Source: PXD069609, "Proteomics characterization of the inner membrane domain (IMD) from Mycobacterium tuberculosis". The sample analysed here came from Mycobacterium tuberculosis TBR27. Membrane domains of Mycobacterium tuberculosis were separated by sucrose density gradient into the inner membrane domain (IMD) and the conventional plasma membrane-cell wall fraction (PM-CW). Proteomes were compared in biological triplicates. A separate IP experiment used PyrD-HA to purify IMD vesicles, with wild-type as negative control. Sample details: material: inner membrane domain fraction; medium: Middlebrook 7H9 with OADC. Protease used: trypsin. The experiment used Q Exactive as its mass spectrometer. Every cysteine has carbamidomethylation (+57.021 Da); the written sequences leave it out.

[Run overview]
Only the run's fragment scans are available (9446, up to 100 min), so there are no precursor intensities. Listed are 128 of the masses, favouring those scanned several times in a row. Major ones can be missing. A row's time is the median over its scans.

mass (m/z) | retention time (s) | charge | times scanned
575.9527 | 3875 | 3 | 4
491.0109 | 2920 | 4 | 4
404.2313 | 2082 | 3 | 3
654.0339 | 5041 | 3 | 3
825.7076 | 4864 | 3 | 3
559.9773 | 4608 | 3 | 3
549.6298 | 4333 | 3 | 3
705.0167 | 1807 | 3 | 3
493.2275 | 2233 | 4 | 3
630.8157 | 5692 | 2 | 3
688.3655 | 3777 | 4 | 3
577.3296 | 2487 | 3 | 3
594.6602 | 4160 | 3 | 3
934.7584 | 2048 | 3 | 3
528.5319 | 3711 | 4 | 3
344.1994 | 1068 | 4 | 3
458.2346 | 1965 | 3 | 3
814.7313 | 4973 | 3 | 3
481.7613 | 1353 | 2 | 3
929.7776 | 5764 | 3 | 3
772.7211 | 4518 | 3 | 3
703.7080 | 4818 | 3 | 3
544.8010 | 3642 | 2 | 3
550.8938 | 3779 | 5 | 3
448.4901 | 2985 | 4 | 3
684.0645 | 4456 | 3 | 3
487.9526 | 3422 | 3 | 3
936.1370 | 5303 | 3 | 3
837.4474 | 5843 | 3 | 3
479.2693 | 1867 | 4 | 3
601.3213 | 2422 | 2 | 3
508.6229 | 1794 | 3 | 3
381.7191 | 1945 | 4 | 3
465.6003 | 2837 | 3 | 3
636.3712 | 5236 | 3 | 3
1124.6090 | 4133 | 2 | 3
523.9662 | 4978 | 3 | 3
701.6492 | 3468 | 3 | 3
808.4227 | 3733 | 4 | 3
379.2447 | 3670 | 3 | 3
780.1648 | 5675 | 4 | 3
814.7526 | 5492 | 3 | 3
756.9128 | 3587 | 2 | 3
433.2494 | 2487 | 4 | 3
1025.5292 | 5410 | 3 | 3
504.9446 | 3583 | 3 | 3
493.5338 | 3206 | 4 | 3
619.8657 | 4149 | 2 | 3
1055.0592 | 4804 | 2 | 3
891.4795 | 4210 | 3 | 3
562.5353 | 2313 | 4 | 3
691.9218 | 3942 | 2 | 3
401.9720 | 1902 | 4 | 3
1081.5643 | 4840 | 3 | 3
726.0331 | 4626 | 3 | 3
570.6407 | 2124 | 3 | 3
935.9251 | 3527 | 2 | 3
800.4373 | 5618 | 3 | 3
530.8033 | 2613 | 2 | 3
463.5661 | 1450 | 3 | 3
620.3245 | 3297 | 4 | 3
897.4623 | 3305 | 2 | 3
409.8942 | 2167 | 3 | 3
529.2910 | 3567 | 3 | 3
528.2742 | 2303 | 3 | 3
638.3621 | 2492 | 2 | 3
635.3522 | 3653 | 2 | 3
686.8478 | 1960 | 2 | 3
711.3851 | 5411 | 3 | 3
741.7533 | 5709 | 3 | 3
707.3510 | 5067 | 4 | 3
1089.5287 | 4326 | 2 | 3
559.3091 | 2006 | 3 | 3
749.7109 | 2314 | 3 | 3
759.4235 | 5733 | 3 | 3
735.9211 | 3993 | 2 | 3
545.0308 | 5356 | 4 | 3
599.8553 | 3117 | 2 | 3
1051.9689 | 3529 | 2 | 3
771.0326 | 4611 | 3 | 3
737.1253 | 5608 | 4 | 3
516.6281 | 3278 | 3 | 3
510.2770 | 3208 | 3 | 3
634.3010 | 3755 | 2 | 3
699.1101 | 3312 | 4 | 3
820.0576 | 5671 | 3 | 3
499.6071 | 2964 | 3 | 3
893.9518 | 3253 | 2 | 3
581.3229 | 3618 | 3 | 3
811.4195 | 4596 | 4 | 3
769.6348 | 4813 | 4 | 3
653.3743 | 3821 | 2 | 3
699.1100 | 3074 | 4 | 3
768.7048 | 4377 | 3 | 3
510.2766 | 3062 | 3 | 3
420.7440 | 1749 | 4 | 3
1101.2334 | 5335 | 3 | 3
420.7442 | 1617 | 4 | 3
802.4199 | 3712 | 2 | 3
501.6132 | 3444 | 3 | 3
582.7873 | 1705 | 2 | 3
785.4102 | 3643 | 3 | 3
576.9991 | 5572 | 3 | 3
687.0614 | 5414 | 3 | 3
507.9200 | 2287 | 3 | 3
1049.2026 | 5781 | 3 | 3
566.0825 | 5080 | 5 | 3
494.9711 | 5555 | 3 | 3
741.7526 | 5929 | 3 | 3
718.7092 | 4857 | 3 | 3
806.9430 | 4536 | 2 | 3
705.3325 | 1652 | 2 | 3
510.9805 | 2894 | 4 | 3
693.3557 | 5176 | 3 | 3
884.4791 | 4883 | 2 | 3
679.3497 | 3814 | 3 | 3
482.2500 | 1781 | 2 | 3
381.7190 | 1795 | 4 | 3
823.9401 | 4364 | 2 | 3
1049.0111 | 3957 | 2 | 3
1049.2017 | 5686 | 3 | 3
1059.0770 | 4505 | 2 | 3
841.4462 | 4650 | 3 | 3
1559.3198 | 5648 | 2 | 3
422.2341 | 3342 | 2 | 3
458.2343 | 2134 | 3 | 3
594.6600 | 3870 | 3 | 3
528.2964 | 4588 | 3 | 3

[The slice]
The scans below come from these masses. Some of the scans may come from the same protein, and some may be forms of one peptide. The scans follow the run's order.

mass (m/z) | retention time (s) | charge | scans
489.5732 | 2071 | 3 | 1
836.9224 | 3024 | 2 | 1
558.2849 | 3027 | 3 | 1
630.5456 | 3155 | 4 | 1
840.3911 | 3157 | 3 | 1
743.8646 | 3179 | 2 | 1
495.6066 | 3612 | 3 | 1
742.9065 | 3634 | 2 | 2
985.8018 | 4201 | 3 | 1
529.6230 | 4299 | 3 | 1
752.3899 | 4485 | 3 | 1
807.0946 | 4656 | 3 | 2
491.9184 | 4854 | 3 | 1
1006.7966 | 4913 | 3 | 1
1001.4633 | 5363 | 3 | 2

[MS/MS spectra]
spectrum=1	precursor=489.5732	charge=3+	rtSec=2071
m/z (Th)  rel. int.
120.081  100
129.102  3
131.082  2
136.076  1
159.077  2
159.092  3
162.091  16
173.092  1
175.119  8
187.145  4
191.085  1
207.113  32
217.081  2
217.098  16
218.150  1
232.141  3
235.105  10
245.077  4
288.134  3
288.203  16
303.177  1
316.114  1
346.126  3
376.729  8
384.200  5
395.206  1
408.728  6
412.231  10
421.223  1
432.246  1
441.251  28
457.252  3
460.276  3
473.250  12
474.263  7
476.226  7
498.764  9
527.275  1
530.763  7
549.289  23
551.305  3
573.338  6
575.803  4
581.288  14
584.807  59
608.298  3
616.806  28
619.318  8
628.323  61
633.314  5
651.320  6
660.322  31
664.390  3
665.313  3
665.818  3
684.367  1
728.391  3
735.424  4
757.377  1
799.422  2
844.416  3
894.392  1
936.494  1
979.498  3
Explained peaks:
175.119,y(1)
232.141,y(2)
476.226,y(4)
408.728,y(7)^2
473.250,y(8)^2
530.763,y(9)^2
581.288,y(10)^2
616.806,y(11)^2
660.322,y(12)^2
235.105,b(2)
412.231,y(4)-CH4SO
728.391,y(6)-NH3
799.422,y(7)-NH3
376.729,y(7)-CH4SO^2
441.251,y(8)-CH4SO^2
498.764,y(9)-CH4SO^2
549.289,y(10)-CH4SO^2
584.807,y(11)-CH4SO^2
608.298,y(11)-NH3^2
628.323,y(12)-CH4SO^2
651.320,y(12)-H2O^2
217.098,b(2)-H2O
288.134,b(3)-H2O
207.113,a(2)
131.082,internal-SA-CO
159.077,internal-SA
173.092,internal-AT
217.081,internal-TD
245.077,internal-DE
316.114,internal-DEA
346.126,internal-TDE
120.081,immonium F
Candidates, best first:
  FSATDEALRPM(ox)GR (0.99)
From: DNA gyrase subunit A (gyrA, P9WG47)

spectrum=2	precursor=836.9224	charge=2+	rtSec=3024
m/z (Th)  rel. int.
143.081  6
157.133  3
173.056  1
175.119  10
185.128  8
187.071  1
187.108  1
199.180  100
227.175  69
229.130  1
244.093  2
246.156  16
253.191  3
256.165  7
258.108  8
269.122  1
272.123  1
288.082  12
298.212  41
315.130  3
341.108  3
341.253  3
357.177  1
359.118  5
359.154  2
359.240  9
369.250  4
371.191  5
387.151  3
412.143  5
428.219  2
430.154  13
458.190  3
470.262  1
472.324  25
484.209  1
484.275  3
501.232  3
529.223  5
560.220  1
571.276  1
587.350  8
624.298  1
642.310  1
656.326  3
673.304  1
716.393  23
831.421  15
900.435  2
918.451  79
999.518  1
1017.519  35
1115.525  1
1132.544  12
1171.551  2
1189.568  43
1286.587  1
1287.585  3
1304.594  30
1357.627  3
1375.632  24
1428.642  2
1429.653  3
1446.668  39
Explained peaks:
175.119,y(1)
246.156,y(2)
359.240,y(3)
472.324,y(4)
587.350,y(5)
716.393,y(6)
831.421,y(7)
918.451,y(8)
1017.519,y(9)
1132.544,y(10)
1189.568,y(11)
1304.594,y(12)
1375.632,y(13)
1446.668,y(14)
227.175,b(2)
298.212,b(3)
369.250,b(4)
484.275,b(5)
656.326,b(7)
229.130,y(2)-NH3
900.435,y(8)-H2O
999.518,y(9)-H2O
1115.525,y(10)-NH3
1171.551,y(11)-H2O
1286.587,y(12)-H2O
1357.627,y(13)-H2O
1429.653,y(14)-NH3
199.180,a(2)
341.253,a(4)
143.081,internal-AA
157.133,internal-IA-CO
173.056,internal-DG
185.128,internal-IA
187.071,internal-AD
187.108,internal-VS
244.093,internal-ADG
256.165,internal-IAA
258.108,internal-AAD
272.123,internal-GDV
288.082,internal-DGD
315.130,internal-AADG
359.118,internal-ADGD
359.154,internal-GDVS
371.191,internal-IAAD
387.151,internal-DGDV
Candidates, best first:
  IIAADGDVSDEDLIAR (0.99)
From: DNA gyrase subunit A (gyrA, P9WG47)

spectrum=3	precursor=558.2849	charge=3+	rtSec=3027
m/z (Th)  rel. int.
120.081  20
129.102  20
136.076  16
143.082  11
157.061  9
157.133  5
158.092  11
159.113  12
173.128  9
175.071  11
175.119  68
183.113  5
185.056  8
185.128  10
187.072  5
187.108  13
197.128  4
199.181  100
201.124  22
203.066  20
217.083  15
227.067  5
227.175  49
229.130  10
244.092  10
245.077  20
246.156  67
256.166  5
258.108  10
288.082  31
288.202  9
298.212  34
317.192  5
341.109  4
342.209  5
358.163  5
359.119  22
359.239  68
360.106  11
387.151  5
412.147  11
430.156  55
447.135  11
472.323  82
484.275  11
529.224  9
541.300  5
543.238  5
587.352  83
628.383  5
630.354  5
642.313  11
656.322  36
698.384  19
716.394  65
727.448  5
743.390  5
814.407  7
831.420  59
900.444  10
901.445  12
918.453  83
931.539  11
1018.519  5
Same neutral mass as scan 2, in a different charge state and at about the same time. Recurring here: that scan's y(1), y(2), y(3), y(4), y(5), y(6), y(7) and y(8).
Explained peaks:
175.119,y(1)
246.156,y(2)
359.239,y(3)
472.323,y(4)
587.352,y(5)
716.394,y(6)
831.420,y(7)
918.453,y(8)
227.175,b(2)
298.212,b(3)
484.275,b(5)
541.300,b(6)
656.322,b(7)
158.092,y(1)-NH3
229.130,y(2)-NH3
698.384,y(6)-H2O
900.444,y(8)-H2O
199.181,a(2)
143.082,internal-AA
157.133,internal-IA-CO
159.113,internal-VS-CO
175.071,internal-SD-CO
185.056,internal-SD-H2O
185.128,internal-IA
187.072,internal-AD
187.108,internal-VS
203.066,internal-SD
217.083,internal-DE-CO
227.067,internal-DE-H2O
244.092,internal-ADG
245.077,internal-DE
256.166,internal-IAA
258.108,internal-AAD
288.082,internal-DGD
358.163,internal-EDL
359.119,internal-ADGD
360.106,internal-DED
387.151,internal-DGDV
447.135,internal-SDED
Candidates, best first:
  IIAADGDVSDEDLIAR (0.99)
From: DNA gyrase subunit A (gyrA, P9WG47)

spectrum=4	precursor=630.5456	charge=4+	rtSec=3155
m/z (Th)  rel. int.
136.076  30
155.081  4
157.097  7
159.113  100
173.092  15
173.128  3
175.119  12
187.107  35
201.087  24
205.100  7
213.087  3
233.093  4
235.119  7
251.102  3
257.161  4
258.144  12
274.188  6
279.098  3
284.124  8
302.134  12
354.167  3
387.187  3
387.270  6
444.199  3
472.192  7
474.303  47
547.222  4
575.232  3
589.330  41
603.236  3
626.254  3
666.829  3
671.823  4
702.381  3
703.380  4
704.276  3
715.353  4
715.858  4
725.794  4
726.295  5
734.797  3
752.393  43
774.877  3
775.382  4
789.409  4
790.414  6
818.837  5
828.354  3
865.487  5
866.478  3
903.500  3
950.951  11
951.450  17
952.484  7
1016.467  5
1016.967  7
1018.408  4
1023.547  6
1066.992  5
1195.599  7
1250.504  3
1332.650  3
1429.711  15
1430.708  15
Explained peaks:
175.119,y(1)
274.188,y(2)
387.270,y(3)
474.303,y(4)
589.330,y(5)
752.393,y(6)
865.487,y(7)
1023.547,y(9)
1195.599,y(11)
1332.650,y(12)
666.829,y(12)^2
1429.711,y(13)
715.353,y(13)^2
950.951,y(17)^2
1016.467,y(18)^2
187.107,b(2)
258.144,b(3)
387.187,b(4)
257.161,y(2)-NH3
774.877,y(14)-H2O^2
775.382,y(14)-NH3^2
818.837,b(16)-H2O^2
159.113,a(2)
173.092,internal-AE-CO
201.087,internal-AE
205.100,internal-TM-CO
233.093,internal-TM
235.119,internal-HP
251.102,internal-YD-CO
279.098,internal-YD
284.124,internal-AET-H2O
302.134,internal-AET
472.192,internal-GNYH
136.076,immonium Y
715.858,y(13)^2 isotope
866.478,y(7) isotope
951.450,y(17)^2 isotope
1016.967,y(18)^2 isotope
1430.708,y(13) isotope
Candidates, best first:
  SVAETMGNYHPHGDASIYDSLVR (0.99)
From: DNA gyrase subunit A (gyrA, P9WG47)

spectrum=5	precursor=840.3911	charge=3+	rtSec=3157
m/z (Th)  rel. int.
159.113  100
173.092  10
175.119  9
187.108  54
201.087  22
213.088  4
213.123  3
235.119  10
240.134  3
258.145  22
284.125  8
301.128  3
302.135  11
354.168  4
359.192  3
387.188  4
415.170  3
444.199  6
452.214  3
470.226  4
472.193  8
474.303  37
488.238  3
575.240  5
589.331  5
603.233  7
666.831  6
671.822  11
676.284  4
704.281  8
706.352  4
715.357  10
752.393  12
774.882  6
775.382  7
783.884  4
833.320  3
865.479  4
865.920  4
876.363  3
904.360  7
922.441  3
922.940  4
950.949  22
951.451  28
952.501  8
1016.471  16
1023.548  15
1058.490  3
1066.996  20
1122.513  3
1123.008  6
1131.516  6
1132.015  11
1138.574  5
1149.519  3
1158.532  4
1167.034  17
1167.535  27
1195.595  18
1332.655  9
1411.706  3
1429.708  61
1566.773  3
Same neutral mass as scan 4, in a different charge state and at about the same time. Recurring here: scan 4's y(9), y(11), y(12), y(12)^2, y(13), y(13)^2, y(17)^2 and y(18)^2.
Explained peaks:
175.119,y(1)
474.303,y(4)
589.331,y(5)
752.393,y(6)
865.479,y(7)
1023.548,y(9)
1138.574,y(10)
1195.595,y(11)
1332.655,y(12)
666.831,y(12)^2
1429.708,y(13)
715.357,y(13)^2
1566.773,y(14)
783.884,y(14)^2
922.441,y(16)^2
950.949,y(17)^2
1016.471,y(18)^2
1066.996,y(19)^2
1131.516,y(20)^2
1167.034,y(21)^2
187.108,b(2)
258.145,b(3)
387.188,b(4)
488.238,b(5)
1411.706,y(13)-H2O
706.352,y(13)-H2O^2
774.882,y(14)-H2O^2
1058.490,y(19)-NH3^2
1122.513,y(20)-H2O^2
1123.008,y(20)-NH3^2
1158.532,y(21)-NH3^2
240.134,b(3)-H2O
470.226,b(5)-H2O
159.113,a(2)
359.192,a(4)
173.092,internal-AE-CO
201.087,internal-AE
235.119,internal-HP
284.125,internal-AET-H2O
301.128,internal-YH
302.135,internal-AET
415.170,internal-NYH
472.193,internal-GNYH
775.382,y(14)-H2O^2 isotope
922.940,y(16)^2 isotope
951.451,y(17)^2 isotope
1132.015,y(20)^2 isotope
1167.535,y(21)^2 isotope
Candidates, best first:
  SVAETMGNYHPHGDASIYDSLVR (0.99)
From: DNA gyrase subunit A (gyrA, P9WG47)

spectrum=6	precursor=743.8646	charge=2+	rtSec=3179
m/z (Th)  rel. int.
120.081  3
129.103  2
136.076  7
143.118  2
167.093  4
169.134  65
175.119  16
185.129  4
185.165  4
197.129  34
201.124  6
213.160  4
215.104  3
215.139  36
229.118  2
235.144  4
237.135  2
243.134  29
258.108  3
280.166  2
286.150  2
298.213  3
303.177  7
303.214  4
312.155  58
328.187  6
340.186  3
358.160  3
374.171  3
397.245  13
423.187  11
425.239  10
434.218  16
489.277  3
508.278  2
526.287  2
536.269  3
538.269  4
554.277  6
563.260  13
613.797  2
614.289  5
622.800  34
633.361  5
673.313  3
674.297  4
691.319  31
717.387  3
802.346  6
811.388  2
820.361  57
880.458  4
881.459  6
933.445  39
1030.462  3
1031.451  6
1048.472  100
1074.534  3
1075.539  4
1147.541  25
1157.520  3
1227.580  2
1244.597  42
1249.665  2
Explained peaks:
175.119,y(1)
303.177,y(2)
434.218,y(3)
563.260,y(4)
691.319,y(5)
820.361,y(6)
933.445,y(7)
1048.472,y(8)
1147.541,y(9)
1244.597,y(10)
622.800,y(10)^2
243.134,b(2)
340.186,b(3)
554.277,b(5)
286.150,y(2)-NH3
673.313,y(5)-H2O
674.297,y(5)-NH3
802.346,y(6)-H2O
1030.462,y(8)-H2O
1031.451,y(8)-NH3
613.797,y(10)-H2O^2
614.289,y(10)-NH3^2
536.269,b(5)-H2O
215.139,a(2)
526.287,a(5)
169.134,internal-PV-CO
197.129,internal-PV
201.124,internal-DI-CO
215.104,internal-VD
229.118,internal-DI
258.108,internal-EQ
312.155,internal-PVD
328.187,internal-VDI
358.160,internal-DIE
425.239,internal-PVDI
Candidates, best first:
  IEPVDIEQEMQR (0.99)
From: DNA gyrase subunit A (gyrA, P9WG47)

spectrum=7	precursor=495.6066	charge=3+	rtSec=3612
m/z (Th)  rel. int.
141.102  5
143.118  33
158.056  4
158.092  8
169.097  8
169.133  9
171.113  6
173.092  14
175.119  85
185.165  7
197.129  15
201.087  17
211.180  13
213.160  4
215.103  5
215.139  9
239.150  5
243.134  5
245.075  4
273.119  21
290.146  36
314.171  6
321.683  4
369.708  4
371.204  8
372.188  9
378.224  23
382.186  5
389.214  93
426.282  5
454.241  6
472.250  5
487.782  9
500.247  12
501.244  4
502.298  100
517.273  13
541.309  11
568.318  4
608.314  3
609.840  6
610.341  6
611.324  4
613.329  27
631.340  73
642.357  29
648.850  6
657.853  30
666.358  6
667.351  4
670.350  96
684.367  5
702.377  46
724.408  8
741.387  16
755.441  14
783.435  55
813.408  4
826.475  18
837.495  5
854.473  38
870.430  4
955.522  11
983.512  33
Explained peaks:
175.119,y(1)
290.146,y(2)
389.214,y(3)
502.298,y(4)
631.340,y(5)
702.377,y(6)
608.314,y(10)^2
657.853,y(11)^2
171.113,b(2)
426.282,b(4)
541.309,b(5)
670.350,b(6)
783.435,b(7)
854.473,b(8)
983.512,b(9)
158.092,y(1)-NH3
273.119,y(2)-NH3
371.204,y(3)-H2O
372.188,y(3)-NH3
613.329,y(5)-H2O
684.367,y(6)-H2O
648.850,y(11)-H2O^2
143.118,a(2)
642.357,a(6)
755.441,a(7)
826.475,a(8)
955.522,a(9)
173.092,internal-AE-CO
185.165,internal-IV-CO
201.087,internal-AE
213.160,internal-IV
215.103,internal-VD
215.139,internal-EL-CO
243.134,internal-EL
245.075,internal-DE
314.171,internal-ELA
500.247,internal-VRDE
501.244,internal-VRDE isotope
Candidates, best first:
  GIVRDELAEIVDR (0.99)
From: DNA gyrase subunit A (gyrA, P9WG47)

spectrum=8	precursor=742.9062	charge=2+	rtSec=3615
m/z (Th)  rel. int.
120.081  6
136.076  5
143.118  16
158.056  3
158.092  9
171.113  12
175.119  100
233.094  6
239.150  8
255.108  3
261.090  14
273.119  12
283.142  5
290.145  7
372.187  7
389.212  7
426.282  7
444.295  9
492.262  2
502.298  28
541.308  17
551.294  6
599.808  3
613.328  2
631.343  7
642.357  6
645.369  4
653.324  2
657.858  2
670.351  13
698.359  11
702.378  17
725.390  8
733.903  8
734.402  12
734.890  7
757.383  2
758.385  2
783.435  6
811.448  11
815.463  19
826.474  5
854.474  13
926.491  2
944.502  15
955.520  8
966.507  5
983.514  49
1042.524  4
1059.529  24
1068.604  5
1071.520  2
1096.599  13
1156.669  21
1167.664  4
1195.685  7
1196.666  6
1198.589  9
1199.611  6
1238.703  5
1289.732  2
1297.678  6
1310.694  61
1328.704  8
Same neutral mass as scan 7, at another charge and at about the same time. Recurring here: scan 7's b(9), y(1), y(2), y(3), y(4), y(5), y(6) and y(11)^2.
Explained peaks:
175.119,y(1)
290.145,y(2)
389.212,y(3)
502.298,y(4)
631.343,y(5)
702.378,y(6)
815.463,y(7)
944.502,y(8)
1059.529,y(9)
657.858,y(11)^2
171.113,b(2)
426.282,b(4)
541.308,b(5)
670.351,b(6)
783.435,b(7)
854.474,b(8)
983.514,b(9)
492.262,b(9)^2
1096.599,b(10)
1310.694,b(12)
158.092,y(1)-NH3
273.119,y(2)-NH3
372.187,y(3)-NH3
613.328,y(5)-H2O
926.491,y(8)-H2O
599.808,y(10)-NH3^2
1297.678,y(11)-NH3
653.324,b(6)-NH3
143.118,a(2)
642.357,a(6)
826.474,a(8)
955.520,a(9)
1068.604,a(10)
733.903,prec-H2O^2
734.402,prec-H2O^2 isotope
Candidates, best first:
  GIVRDELAEIVDR (0.99)
From: DNA gyrase subunit A (gyrA, P9WG47)

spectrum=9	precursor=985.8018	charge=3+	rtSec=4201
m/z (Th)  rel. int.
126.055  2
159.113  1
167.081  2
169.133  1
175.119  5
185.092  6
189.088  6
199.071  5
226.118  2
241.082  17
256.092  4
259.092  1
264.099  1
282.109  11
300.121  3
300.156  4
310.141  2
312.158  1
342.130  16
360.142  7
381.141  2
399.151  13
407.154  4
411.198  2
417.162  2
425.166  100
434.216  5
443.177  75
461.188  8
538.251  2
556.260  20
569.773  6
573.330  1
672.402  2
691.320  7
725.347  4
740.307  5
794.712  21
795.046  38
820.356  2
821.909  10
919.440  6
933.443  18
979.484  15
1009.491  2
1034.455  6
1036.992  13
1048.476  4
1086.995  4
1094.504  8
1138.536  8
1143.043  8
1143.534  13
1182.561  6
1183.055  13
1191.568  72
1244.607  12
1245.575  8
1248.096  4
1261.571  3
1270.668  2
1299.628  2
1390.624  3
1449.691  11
Against scan 6, this peptide measures about 1468.67 Da heavier. Recurring here: that scan's y(1), y(3), y(5), y(6), y(7), y(8) and y(10).
Explained peaks:
175.119,y(1)
434.216,y(3)
691.320,y(5)
820.356,y(6)
933.443,y(7)
1048.476,y(8)
1244.607,y(10)
821.909,y(13)^2
979.484,y(16)^2
1036.992,y(17)^2
1094.504,y(18)^2
1143.043,y(19)^2
1191.568,y(20)^2
1248.096,y(21)^2
259.092,b(2)
360.142,b(3)
461.188,b(4)
1261.571,b(22)^2
1182.561,y(20)-H2O^2
1183.055,y(20)-NH3^2
241.082,b(2)-H2O
342.130,b(3)-H2O
443.177,b(4)-H2O
556.260,b(5)-H2O
310.141,internal-PPD
312.158,internal-PVD
425.166,internal-PPDD
1143.534,y(19)^2 isotope
Candidates, best first:
  (ac)-TDTTLPPDDSLDRIEPVDIEQEMQR (0.99)
From: DNA gyrase subunit A (gyrA, P9WG47)

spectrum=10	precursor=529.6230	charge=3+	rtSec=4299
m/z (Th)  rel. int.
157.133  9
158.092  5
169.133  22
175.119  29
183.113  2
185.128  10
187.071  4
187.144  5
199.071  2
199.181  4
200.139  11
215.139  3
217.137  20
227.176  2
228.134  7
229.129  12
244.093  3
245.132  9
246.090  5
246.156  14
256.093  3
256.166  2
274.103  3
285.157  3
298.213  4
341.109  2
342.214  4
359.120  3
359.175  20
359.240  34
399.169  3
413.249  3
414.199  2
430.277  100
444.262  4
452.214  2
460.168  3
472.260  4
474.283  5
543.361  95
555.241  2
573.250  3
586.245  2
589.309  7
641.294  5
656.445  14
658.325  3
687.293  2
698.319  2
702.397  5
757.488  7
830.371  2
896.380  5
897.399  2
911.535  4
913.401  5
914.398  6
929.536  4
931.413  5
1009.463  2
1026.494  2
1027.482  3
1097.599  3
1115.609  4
Explained peaks:
175.119,y(1)
246.156,y(2)
359.240,y(3)
430.277,y(4)
543.361,y(5)
656.445,y(6)
757.488,y(7)
929.536,y(9)
1115.609,y(11)
245.132,b(2)
359.175,b(3)
472.260,b(4)
658.325,b(6)
830.371,b(8)
931.413,b(9)
158.092,y(1)-NH3
229.129,y(2)-NH3
342.214,y(3)-NH3
413.249,y(4)-NH3
911.535,y(9)-H2O
1097.599,y(11)-H2O
641.294,b(6)-NH3
698.319,b(7)-NH3
913.401,b(9)-H2O
914.398,b(9)-NH3
1026.494,b(10)-H2O
1027.482,b(10)-NH3
217.137,a(2)
444.262,a(4)
157.133,internal-LA-CO
185.128,internal-LA
187.071,internal-GE
187.144,internal-TL-CO
199.181,internal-LL-CO
200.139,internal-NL-CO
215.139,internal-TL
227.176,internal-LL
228.134,internal-NL
244.093,internal-GEG
246.090,internal-MN
256.093,internal-GDT-H2O
256.166,internal-AIA
274.103,internal-GDT
285.157,internal-NLG
298.213,internal-LLA
359.120,internal-GEGD
414.199,internal-NLGE
Candidates, best first:
  LMNLGEGDTLLAIAR (0.99)
From: DNA gyrase subunit A (gyrA, P9WG47)

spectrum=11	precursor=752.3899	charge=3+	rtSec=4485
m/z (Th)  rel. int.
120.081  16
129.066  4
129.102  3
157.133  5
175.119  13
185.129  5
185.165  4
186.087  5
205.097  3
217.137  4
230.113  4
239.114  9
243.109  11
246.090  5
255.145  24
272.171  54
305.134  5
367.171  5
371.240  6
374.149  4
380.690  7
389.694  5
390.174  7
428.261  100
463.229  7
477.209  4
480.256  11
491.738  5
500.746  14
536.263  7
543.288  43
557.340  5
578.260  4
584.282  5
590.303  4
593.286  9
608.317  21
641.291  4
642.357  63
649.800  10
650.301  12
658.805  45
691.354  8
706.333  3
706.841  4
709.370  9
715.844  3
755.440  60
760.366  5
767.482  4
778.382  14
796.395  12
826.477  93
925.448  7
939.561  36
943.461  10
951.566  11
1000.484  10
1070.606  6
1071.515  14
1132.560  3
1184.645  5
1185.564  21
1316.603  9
Explained peaks:
175.119,y(1)
272.171,y(2)
371.240,y(3)
428.261,y(4)
543.288,y(5)
642.357,y(6)
755.440,y(7)
826.477,y(8)
939.561,y(9)
1070.606,y(10)
1184.645,y(11)
239.114,b(2)
367.171,b(3)
480.256,b(4)
608.317,b(5)
796.395,b(7)
943.461,b(8)
1000.484,b(9)
500.746,b(9)^2
1071.515,b(10)
536.263,b(10)^2
1185.564,b(11)
593.286,b(11)^2
1316.603,b(12)
658.805,b(12)^2
255.145,y(2)-NH3
463.229,b(4)-NH3
590.303,b(5)-H2O
691.354,b(6)-H2O
778.382,b(7)-H2O
389.694,b(7)-H2O^2
925.448,b(8)-H2O
491.738,b(9)-H2O^2
584.282,b(11)-H2O^2
649.800,b(12)-H2O^2
706.841,b(13)-NH3^2
129.066,internal-GA
157.133,internal-LA-CO
185.129,internal-LA
186.087,internal-AN
205.097,internal-FG
230.113,internal-TQ
243.109,internal-GAN
246.090,internal-NM
374.149,internal-GANM
390.174,internal-FGAN
120.081,immonium F
650.301,b(12)-H2O^2 isotope
Candidates, best first:
  HTQLQTSFGANMLAIVDGVPR (0.99)
From: DNA gyrase subunit A (gyrA, P9WG47)

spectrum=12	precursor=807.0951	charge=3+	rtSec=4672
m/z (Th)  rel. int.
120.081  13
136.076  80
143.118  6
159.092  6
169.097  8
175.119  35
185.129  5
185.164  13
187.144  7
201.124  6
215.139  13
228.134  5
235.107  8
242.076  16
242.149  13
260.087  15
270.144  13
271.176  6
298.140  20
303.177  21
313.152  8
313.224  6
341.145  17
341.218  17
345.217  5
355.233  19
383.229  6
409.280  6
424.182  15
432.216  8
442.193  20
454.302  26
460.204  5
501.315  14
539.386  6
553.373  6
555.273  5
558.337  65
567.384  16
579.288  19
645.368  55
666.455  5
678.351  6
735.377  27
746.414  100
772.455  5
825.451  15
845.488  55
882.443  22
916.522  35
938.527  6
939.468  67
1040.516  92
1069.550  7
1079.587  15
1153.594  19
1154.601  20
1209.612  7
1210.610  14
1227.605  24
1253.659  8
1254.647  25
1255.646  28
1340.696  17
Explained peaks:
175.119,y(1)
501.315,y(5)
558.337,y(6)
645.368,y(7)
746.414,y(8)
845.488,y(9)
916.522,y(10)
1079.587,y(11)
1153.594,y(23)^2
341.218,b(4)
454.302,b(5)
567.384,b(6)
666.455,b(7)
1227.605,b(12)
1340.696,b(13)
271.176,y(2)-NH3
1209.612,b(12)-H2O
185.164,a(2)
313.224,a(4)
539.386,a(6)
185.129,internal-AL
201.124,internal-VT
228.134,internal-VGA
235.107,internal-YA
242.149,internal-GAL
355.233,internal-GALI
136.076,immonium Y
Candidates, best first:
  LVGALIVDDDSELYAVTSGGGVIR (0.99)
From: DNA gyrase subunit A (gyrA, P9WG47)
Further peaks fit a co-eluting peptide: GDSVTITGFGVFEQR/2 at m/z 806.90, with b(3) 260.087, y(2) 303.177, y(3) 432.216, b(5) 460.204, y(4) 579.288, y(5) 678.351, y(6) 735.377, y(7) 882.443, y(8) 939.468, y(9) 1040.516, y(11) 1254.647

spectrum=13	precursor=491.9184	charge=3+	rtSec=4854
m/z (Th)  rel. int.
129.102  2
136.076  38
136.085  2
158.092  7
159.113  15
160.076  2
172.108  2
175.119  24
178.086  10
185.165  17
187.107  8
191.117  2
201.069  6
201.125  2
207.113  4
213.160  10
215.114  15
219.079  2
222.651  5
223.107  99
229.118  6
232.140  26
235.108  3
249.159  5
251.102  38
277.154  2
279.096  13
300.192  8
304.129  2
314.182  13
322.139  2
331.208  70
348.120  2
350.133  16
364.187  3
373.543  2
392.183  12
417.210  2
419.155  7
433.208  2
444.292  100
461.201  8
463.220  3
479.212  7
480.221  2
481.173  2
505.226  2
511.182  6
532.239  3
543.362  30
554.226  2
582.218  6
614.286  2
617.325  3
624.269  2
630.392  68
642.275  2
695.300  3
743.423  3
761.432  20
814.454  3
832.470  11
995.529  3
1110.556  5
Explained peaks:
175.119,y(1)
232.140,y(2)
331.208,y(3)
444.292,y(4)
222.651,y(4)^2
543.362,y(5)
630.392,y(6)
761.432,y(7)
832.470,y(8)
995.529,y(9)
1110.556,y(10)
251.102,b(2)
364.187,b(3)
479.212,b(4)
642.275,b(5)
158.092,y(1)-NH3
215.114,y(2)-NH3
314.182,y(3)-NH3
743.423,y(7)-H2O
814.454,y(8)-H2O
461.201,b(4)-H2O
624.269,b(5)-H2O
695.300,b(6)-H2O
223.107,a(2)
614.286,a(5)
159.113,internal-SV-CO
185.165,internal-VI-CO
187.107,internal-SV
201.069,internal-MS-H2O
201.125,internal-ID-CO
207.113,internal-YA-CO
213.160,internal-VI
219.079,internal-MS
229.118,internal-ID
235.108,internal-YA
249.159,internal-YI-CO
277.154,internal-YI
279.096,internal-DY
300.192,internal-SVI
350.133,internal-DYA
392.183,internal-YID
463.220,internal-IDYA
481.173,internal-DYAM
136.076,immonium Y
480.221,b(4) isotope
Candidates, best first:
  SYIDYAMSVIVGR (0.99)
From: DNA gyrase subunit A (gyrA, P9WG47)

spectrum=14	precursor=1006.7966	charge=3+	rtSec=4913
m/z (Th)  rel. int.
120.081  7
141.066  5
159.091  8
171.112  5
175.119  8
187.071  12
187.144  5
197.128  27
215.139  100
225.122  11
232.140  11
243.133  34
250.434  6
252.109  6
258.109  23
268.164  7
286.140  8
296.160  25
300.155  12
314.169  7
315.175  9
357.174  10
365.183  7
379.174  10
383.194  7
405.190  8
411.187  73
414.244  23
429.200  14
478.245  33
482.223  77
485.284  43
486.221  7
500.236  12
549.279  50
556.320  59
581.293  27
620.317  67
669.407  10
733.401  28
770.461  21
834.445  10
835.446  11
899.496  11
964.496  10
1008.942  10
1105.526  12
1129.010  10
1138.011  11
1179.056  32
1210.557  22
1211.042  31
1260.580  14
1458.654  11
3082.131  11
Explained peaks:
175.119,y(1)
232.140,y(2)
379.174,y(3)
478.245,y(4)
549.279,y(5)
620.317,y(6)
733.401,y(7)
834.445,y(8)
1210.557,y(21)^2
243.133,b(2)
314.169,b(3)
429.200,b(4)
500.236,b(5)
315.175,y(3)-CH4SO
414.244,y(4)-CH4SO
485.284,y(5)-CH4SO
556.320,y(6)-CH4SO
669.407,y(7)-CH4SO
770.461,y(8)-CH4SO
899.496,y(9)-CH4SO
1458.654,y(14)-CH4SO
225.122,b(2)-H2O
296.160,b(3)-H2O
411.187,b(4)-H2O
482.223,b(5)-H2O
581.293,b(6)-H2O
215.139,a(2)
171.112,internal-AV
187.071,internal-AD
252.109,internal-NH
258.109,internal-ADA
286.140,internal-DAV
300.155,internal-LAD
357.174,internal-LEN
405.190,internal-FWA
120.081,immonium F
159.091,immonium W
835.446,y(8) isotope
1211.042,y(21)^2 isotope
Candidates, best first:
  ELADAVFWALENHDADEEETLAAVM(ox)GR (0.99)
From: DNA gyrase subunit A (gyrA, P9WG47)

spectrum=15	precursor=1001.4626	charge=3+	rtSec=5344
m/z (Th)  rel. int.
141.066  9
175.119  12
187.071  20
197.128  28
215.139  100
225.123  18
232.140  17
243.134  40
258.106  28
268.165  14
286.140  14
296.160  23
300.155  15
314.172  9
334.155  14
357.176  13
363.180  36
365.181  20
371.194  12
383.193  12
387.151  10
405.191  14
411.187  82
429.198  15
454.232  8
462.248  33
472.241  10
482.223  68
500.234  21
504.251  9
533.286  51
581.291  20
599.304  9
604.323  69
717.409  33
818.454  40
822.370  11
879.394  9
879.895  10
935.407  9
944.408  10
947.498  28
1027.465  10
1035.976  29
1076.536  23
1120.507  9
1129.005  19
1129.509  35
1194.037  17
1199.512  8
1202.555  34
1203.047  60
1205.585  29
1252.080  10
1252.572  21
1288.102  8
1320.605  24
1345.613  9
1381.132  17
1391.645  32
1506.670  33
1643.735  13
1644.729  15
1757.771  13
Compared with scan 14, this peptide measures about 16.00 Da lighter. The peaks in common include that scan's b(2), b(3), b(4), b(5), y(1) and y(2). Shifted by that mass: scan 14's y(3) to 363.180, y(4) to 462.248, y(5) to 533.286, y(6) to 604.323, y(7) to 717.409.
Explained peaks:
175.119,y(1)
232.140,y(2)
363.180,y(3)
462.248,y(4)
533.286,y(5)
604.323,y(6)
717.409,y(7)
818.454,y(8)
947.498,y(9)
1076.536,y(10)
1205.585,y(11)
1320.605,y(12)
1391.645,y(13)
1506.670,y(14)
1643.735,y(15)
822.370,y(15)^2
1757.771,y(16)
879.394,y(16)^2
1035.976,y(19)^2
1129.005,y(20)^2
1202.555,y(21)^2
1252.080,y(22)^2
243.134,b(2)
314.172,b(3)
429.198,b(4)
500.234,b(5)
599.304,b(6)
935.407,y(17)-NH3^2
1027.465,y(19)-NH3^2
1120.507,y(20)-NH3^2
1194.037,y(21)-NH3^2
225.123,b(2)-H2O
296.160,b(3)-H2O
411.187,b(4)-H2O
482.223,b(5)-H2O
581.291,b(6)-H2O
215.139,a(2)
472.241,a(5)
187.071,internal-AD
258.106,internal-ADA
286.140,internal-DAV
300.155,internal-LAD
334.155,internal-FW
357.176,internal-LEN
371.194,internal-LADA
405.191,internal-FWA
879.895,y(16)^2 isotope
1129.509,y(20)^2 isotope
1203.047,y(21)^2 isotope
1252.572,y(22)^2 isotope
1644.729,y(15) isotope
Candidates, best first:
  ELADAVFWALENHDADEEETLAAVMGR (0.99)
From: DNA gyrase subunit A (gyrA, P9WG47)

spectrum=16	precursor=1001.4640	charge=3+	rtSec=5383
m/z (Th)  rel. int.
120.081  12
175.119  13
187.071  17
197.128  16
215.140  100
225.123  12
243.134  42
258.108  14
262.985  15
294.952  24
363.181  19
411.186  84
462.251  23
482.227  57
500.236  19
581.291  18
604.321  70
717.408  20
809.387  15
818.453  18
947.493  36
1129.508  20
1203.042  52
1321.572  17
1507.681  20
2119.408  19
The same precursor as scan 15. Shared peaks include that scan's b(5), y(1), y(3), y(4), y(6), y(7), y(8) and y(9).
Explained peaks:
175.119,y(1)
363.181,y(3)
462.251,y(4)
604.321,y(6)
717.408,y(7)
818.453,y(8)
947.493,y(9)
243.134,b(2)
500.236,b(5)
225.123,b(2)-H2O
411.186,b(4)-H2O
482.227,b(5)-H2O
581.291,b(6)-H2O
215.140,a(2)
187.071,internal-AD
258.108,internal-ADA
120.081,immonium F
Candidates, best first:
  ELADAVFWALENHDADEEETLAAVMGR (0.90)
From: DNA gyrase subunit A (gyrA, P9WG47)

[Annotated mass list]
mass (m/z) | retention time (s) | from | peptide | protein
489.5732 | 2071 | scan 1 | FSATDEALRPM(ox)GR | gyrA
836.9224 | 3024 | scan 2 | IIAADGDVSDEDLIAR | gyrA
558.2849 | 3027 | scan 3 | IIAADGDVSDEDLIAR | gyrA
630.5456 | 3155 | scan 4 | SVAETMGNYHPHGDASIYDSLVR | gyrA
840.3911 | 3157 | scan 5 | SVAETMGNYHPHGDASIYDSLVR | gyrA
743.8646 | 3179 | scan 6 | IEPVDIEQEMQR | gyrA
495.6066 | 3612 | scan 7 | GIVRDELAEIVDR | gyrA
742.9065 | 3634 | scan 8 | GIVRDELAEIVDR | gyrA
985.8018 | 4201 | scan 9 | (ac)-TDTTLPPDDSLDRIEPVDIEQEMQR | gyrA
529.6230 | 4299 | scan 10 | LMNLGEGDTLLAIAR | gyrA
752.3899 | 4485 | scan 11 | HTQLQTSFGANMLAIVDGVPR | gyrA
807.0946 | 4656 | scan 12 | LVGALIVDDDSELYAVTSGGGVIR | gyrA
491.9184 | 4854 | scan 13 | SYIDYAMSVIVGR | gyrA
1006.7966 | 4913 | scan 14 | ELADAVFWALENHDADEEETLAAVM(ox)GR | gyrA
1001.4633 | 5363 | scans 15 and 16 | ELADAVFWALENHDADEEETLAAVMGR | gyrA

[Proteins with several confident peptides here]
- Scans 1, 2, 3, 4, 5, 6, 7, 8, 9, 10, 11, 12, 13, 14, 15 and 16: 11 peptides of DNA gyrase subunit A (gyrA, P9WG47). These scans cover residues 2-39, 76-98, 196-222, 334-354, 477-489, 498-513, 683-695, 762-785 and 803-817 of its 838 residues.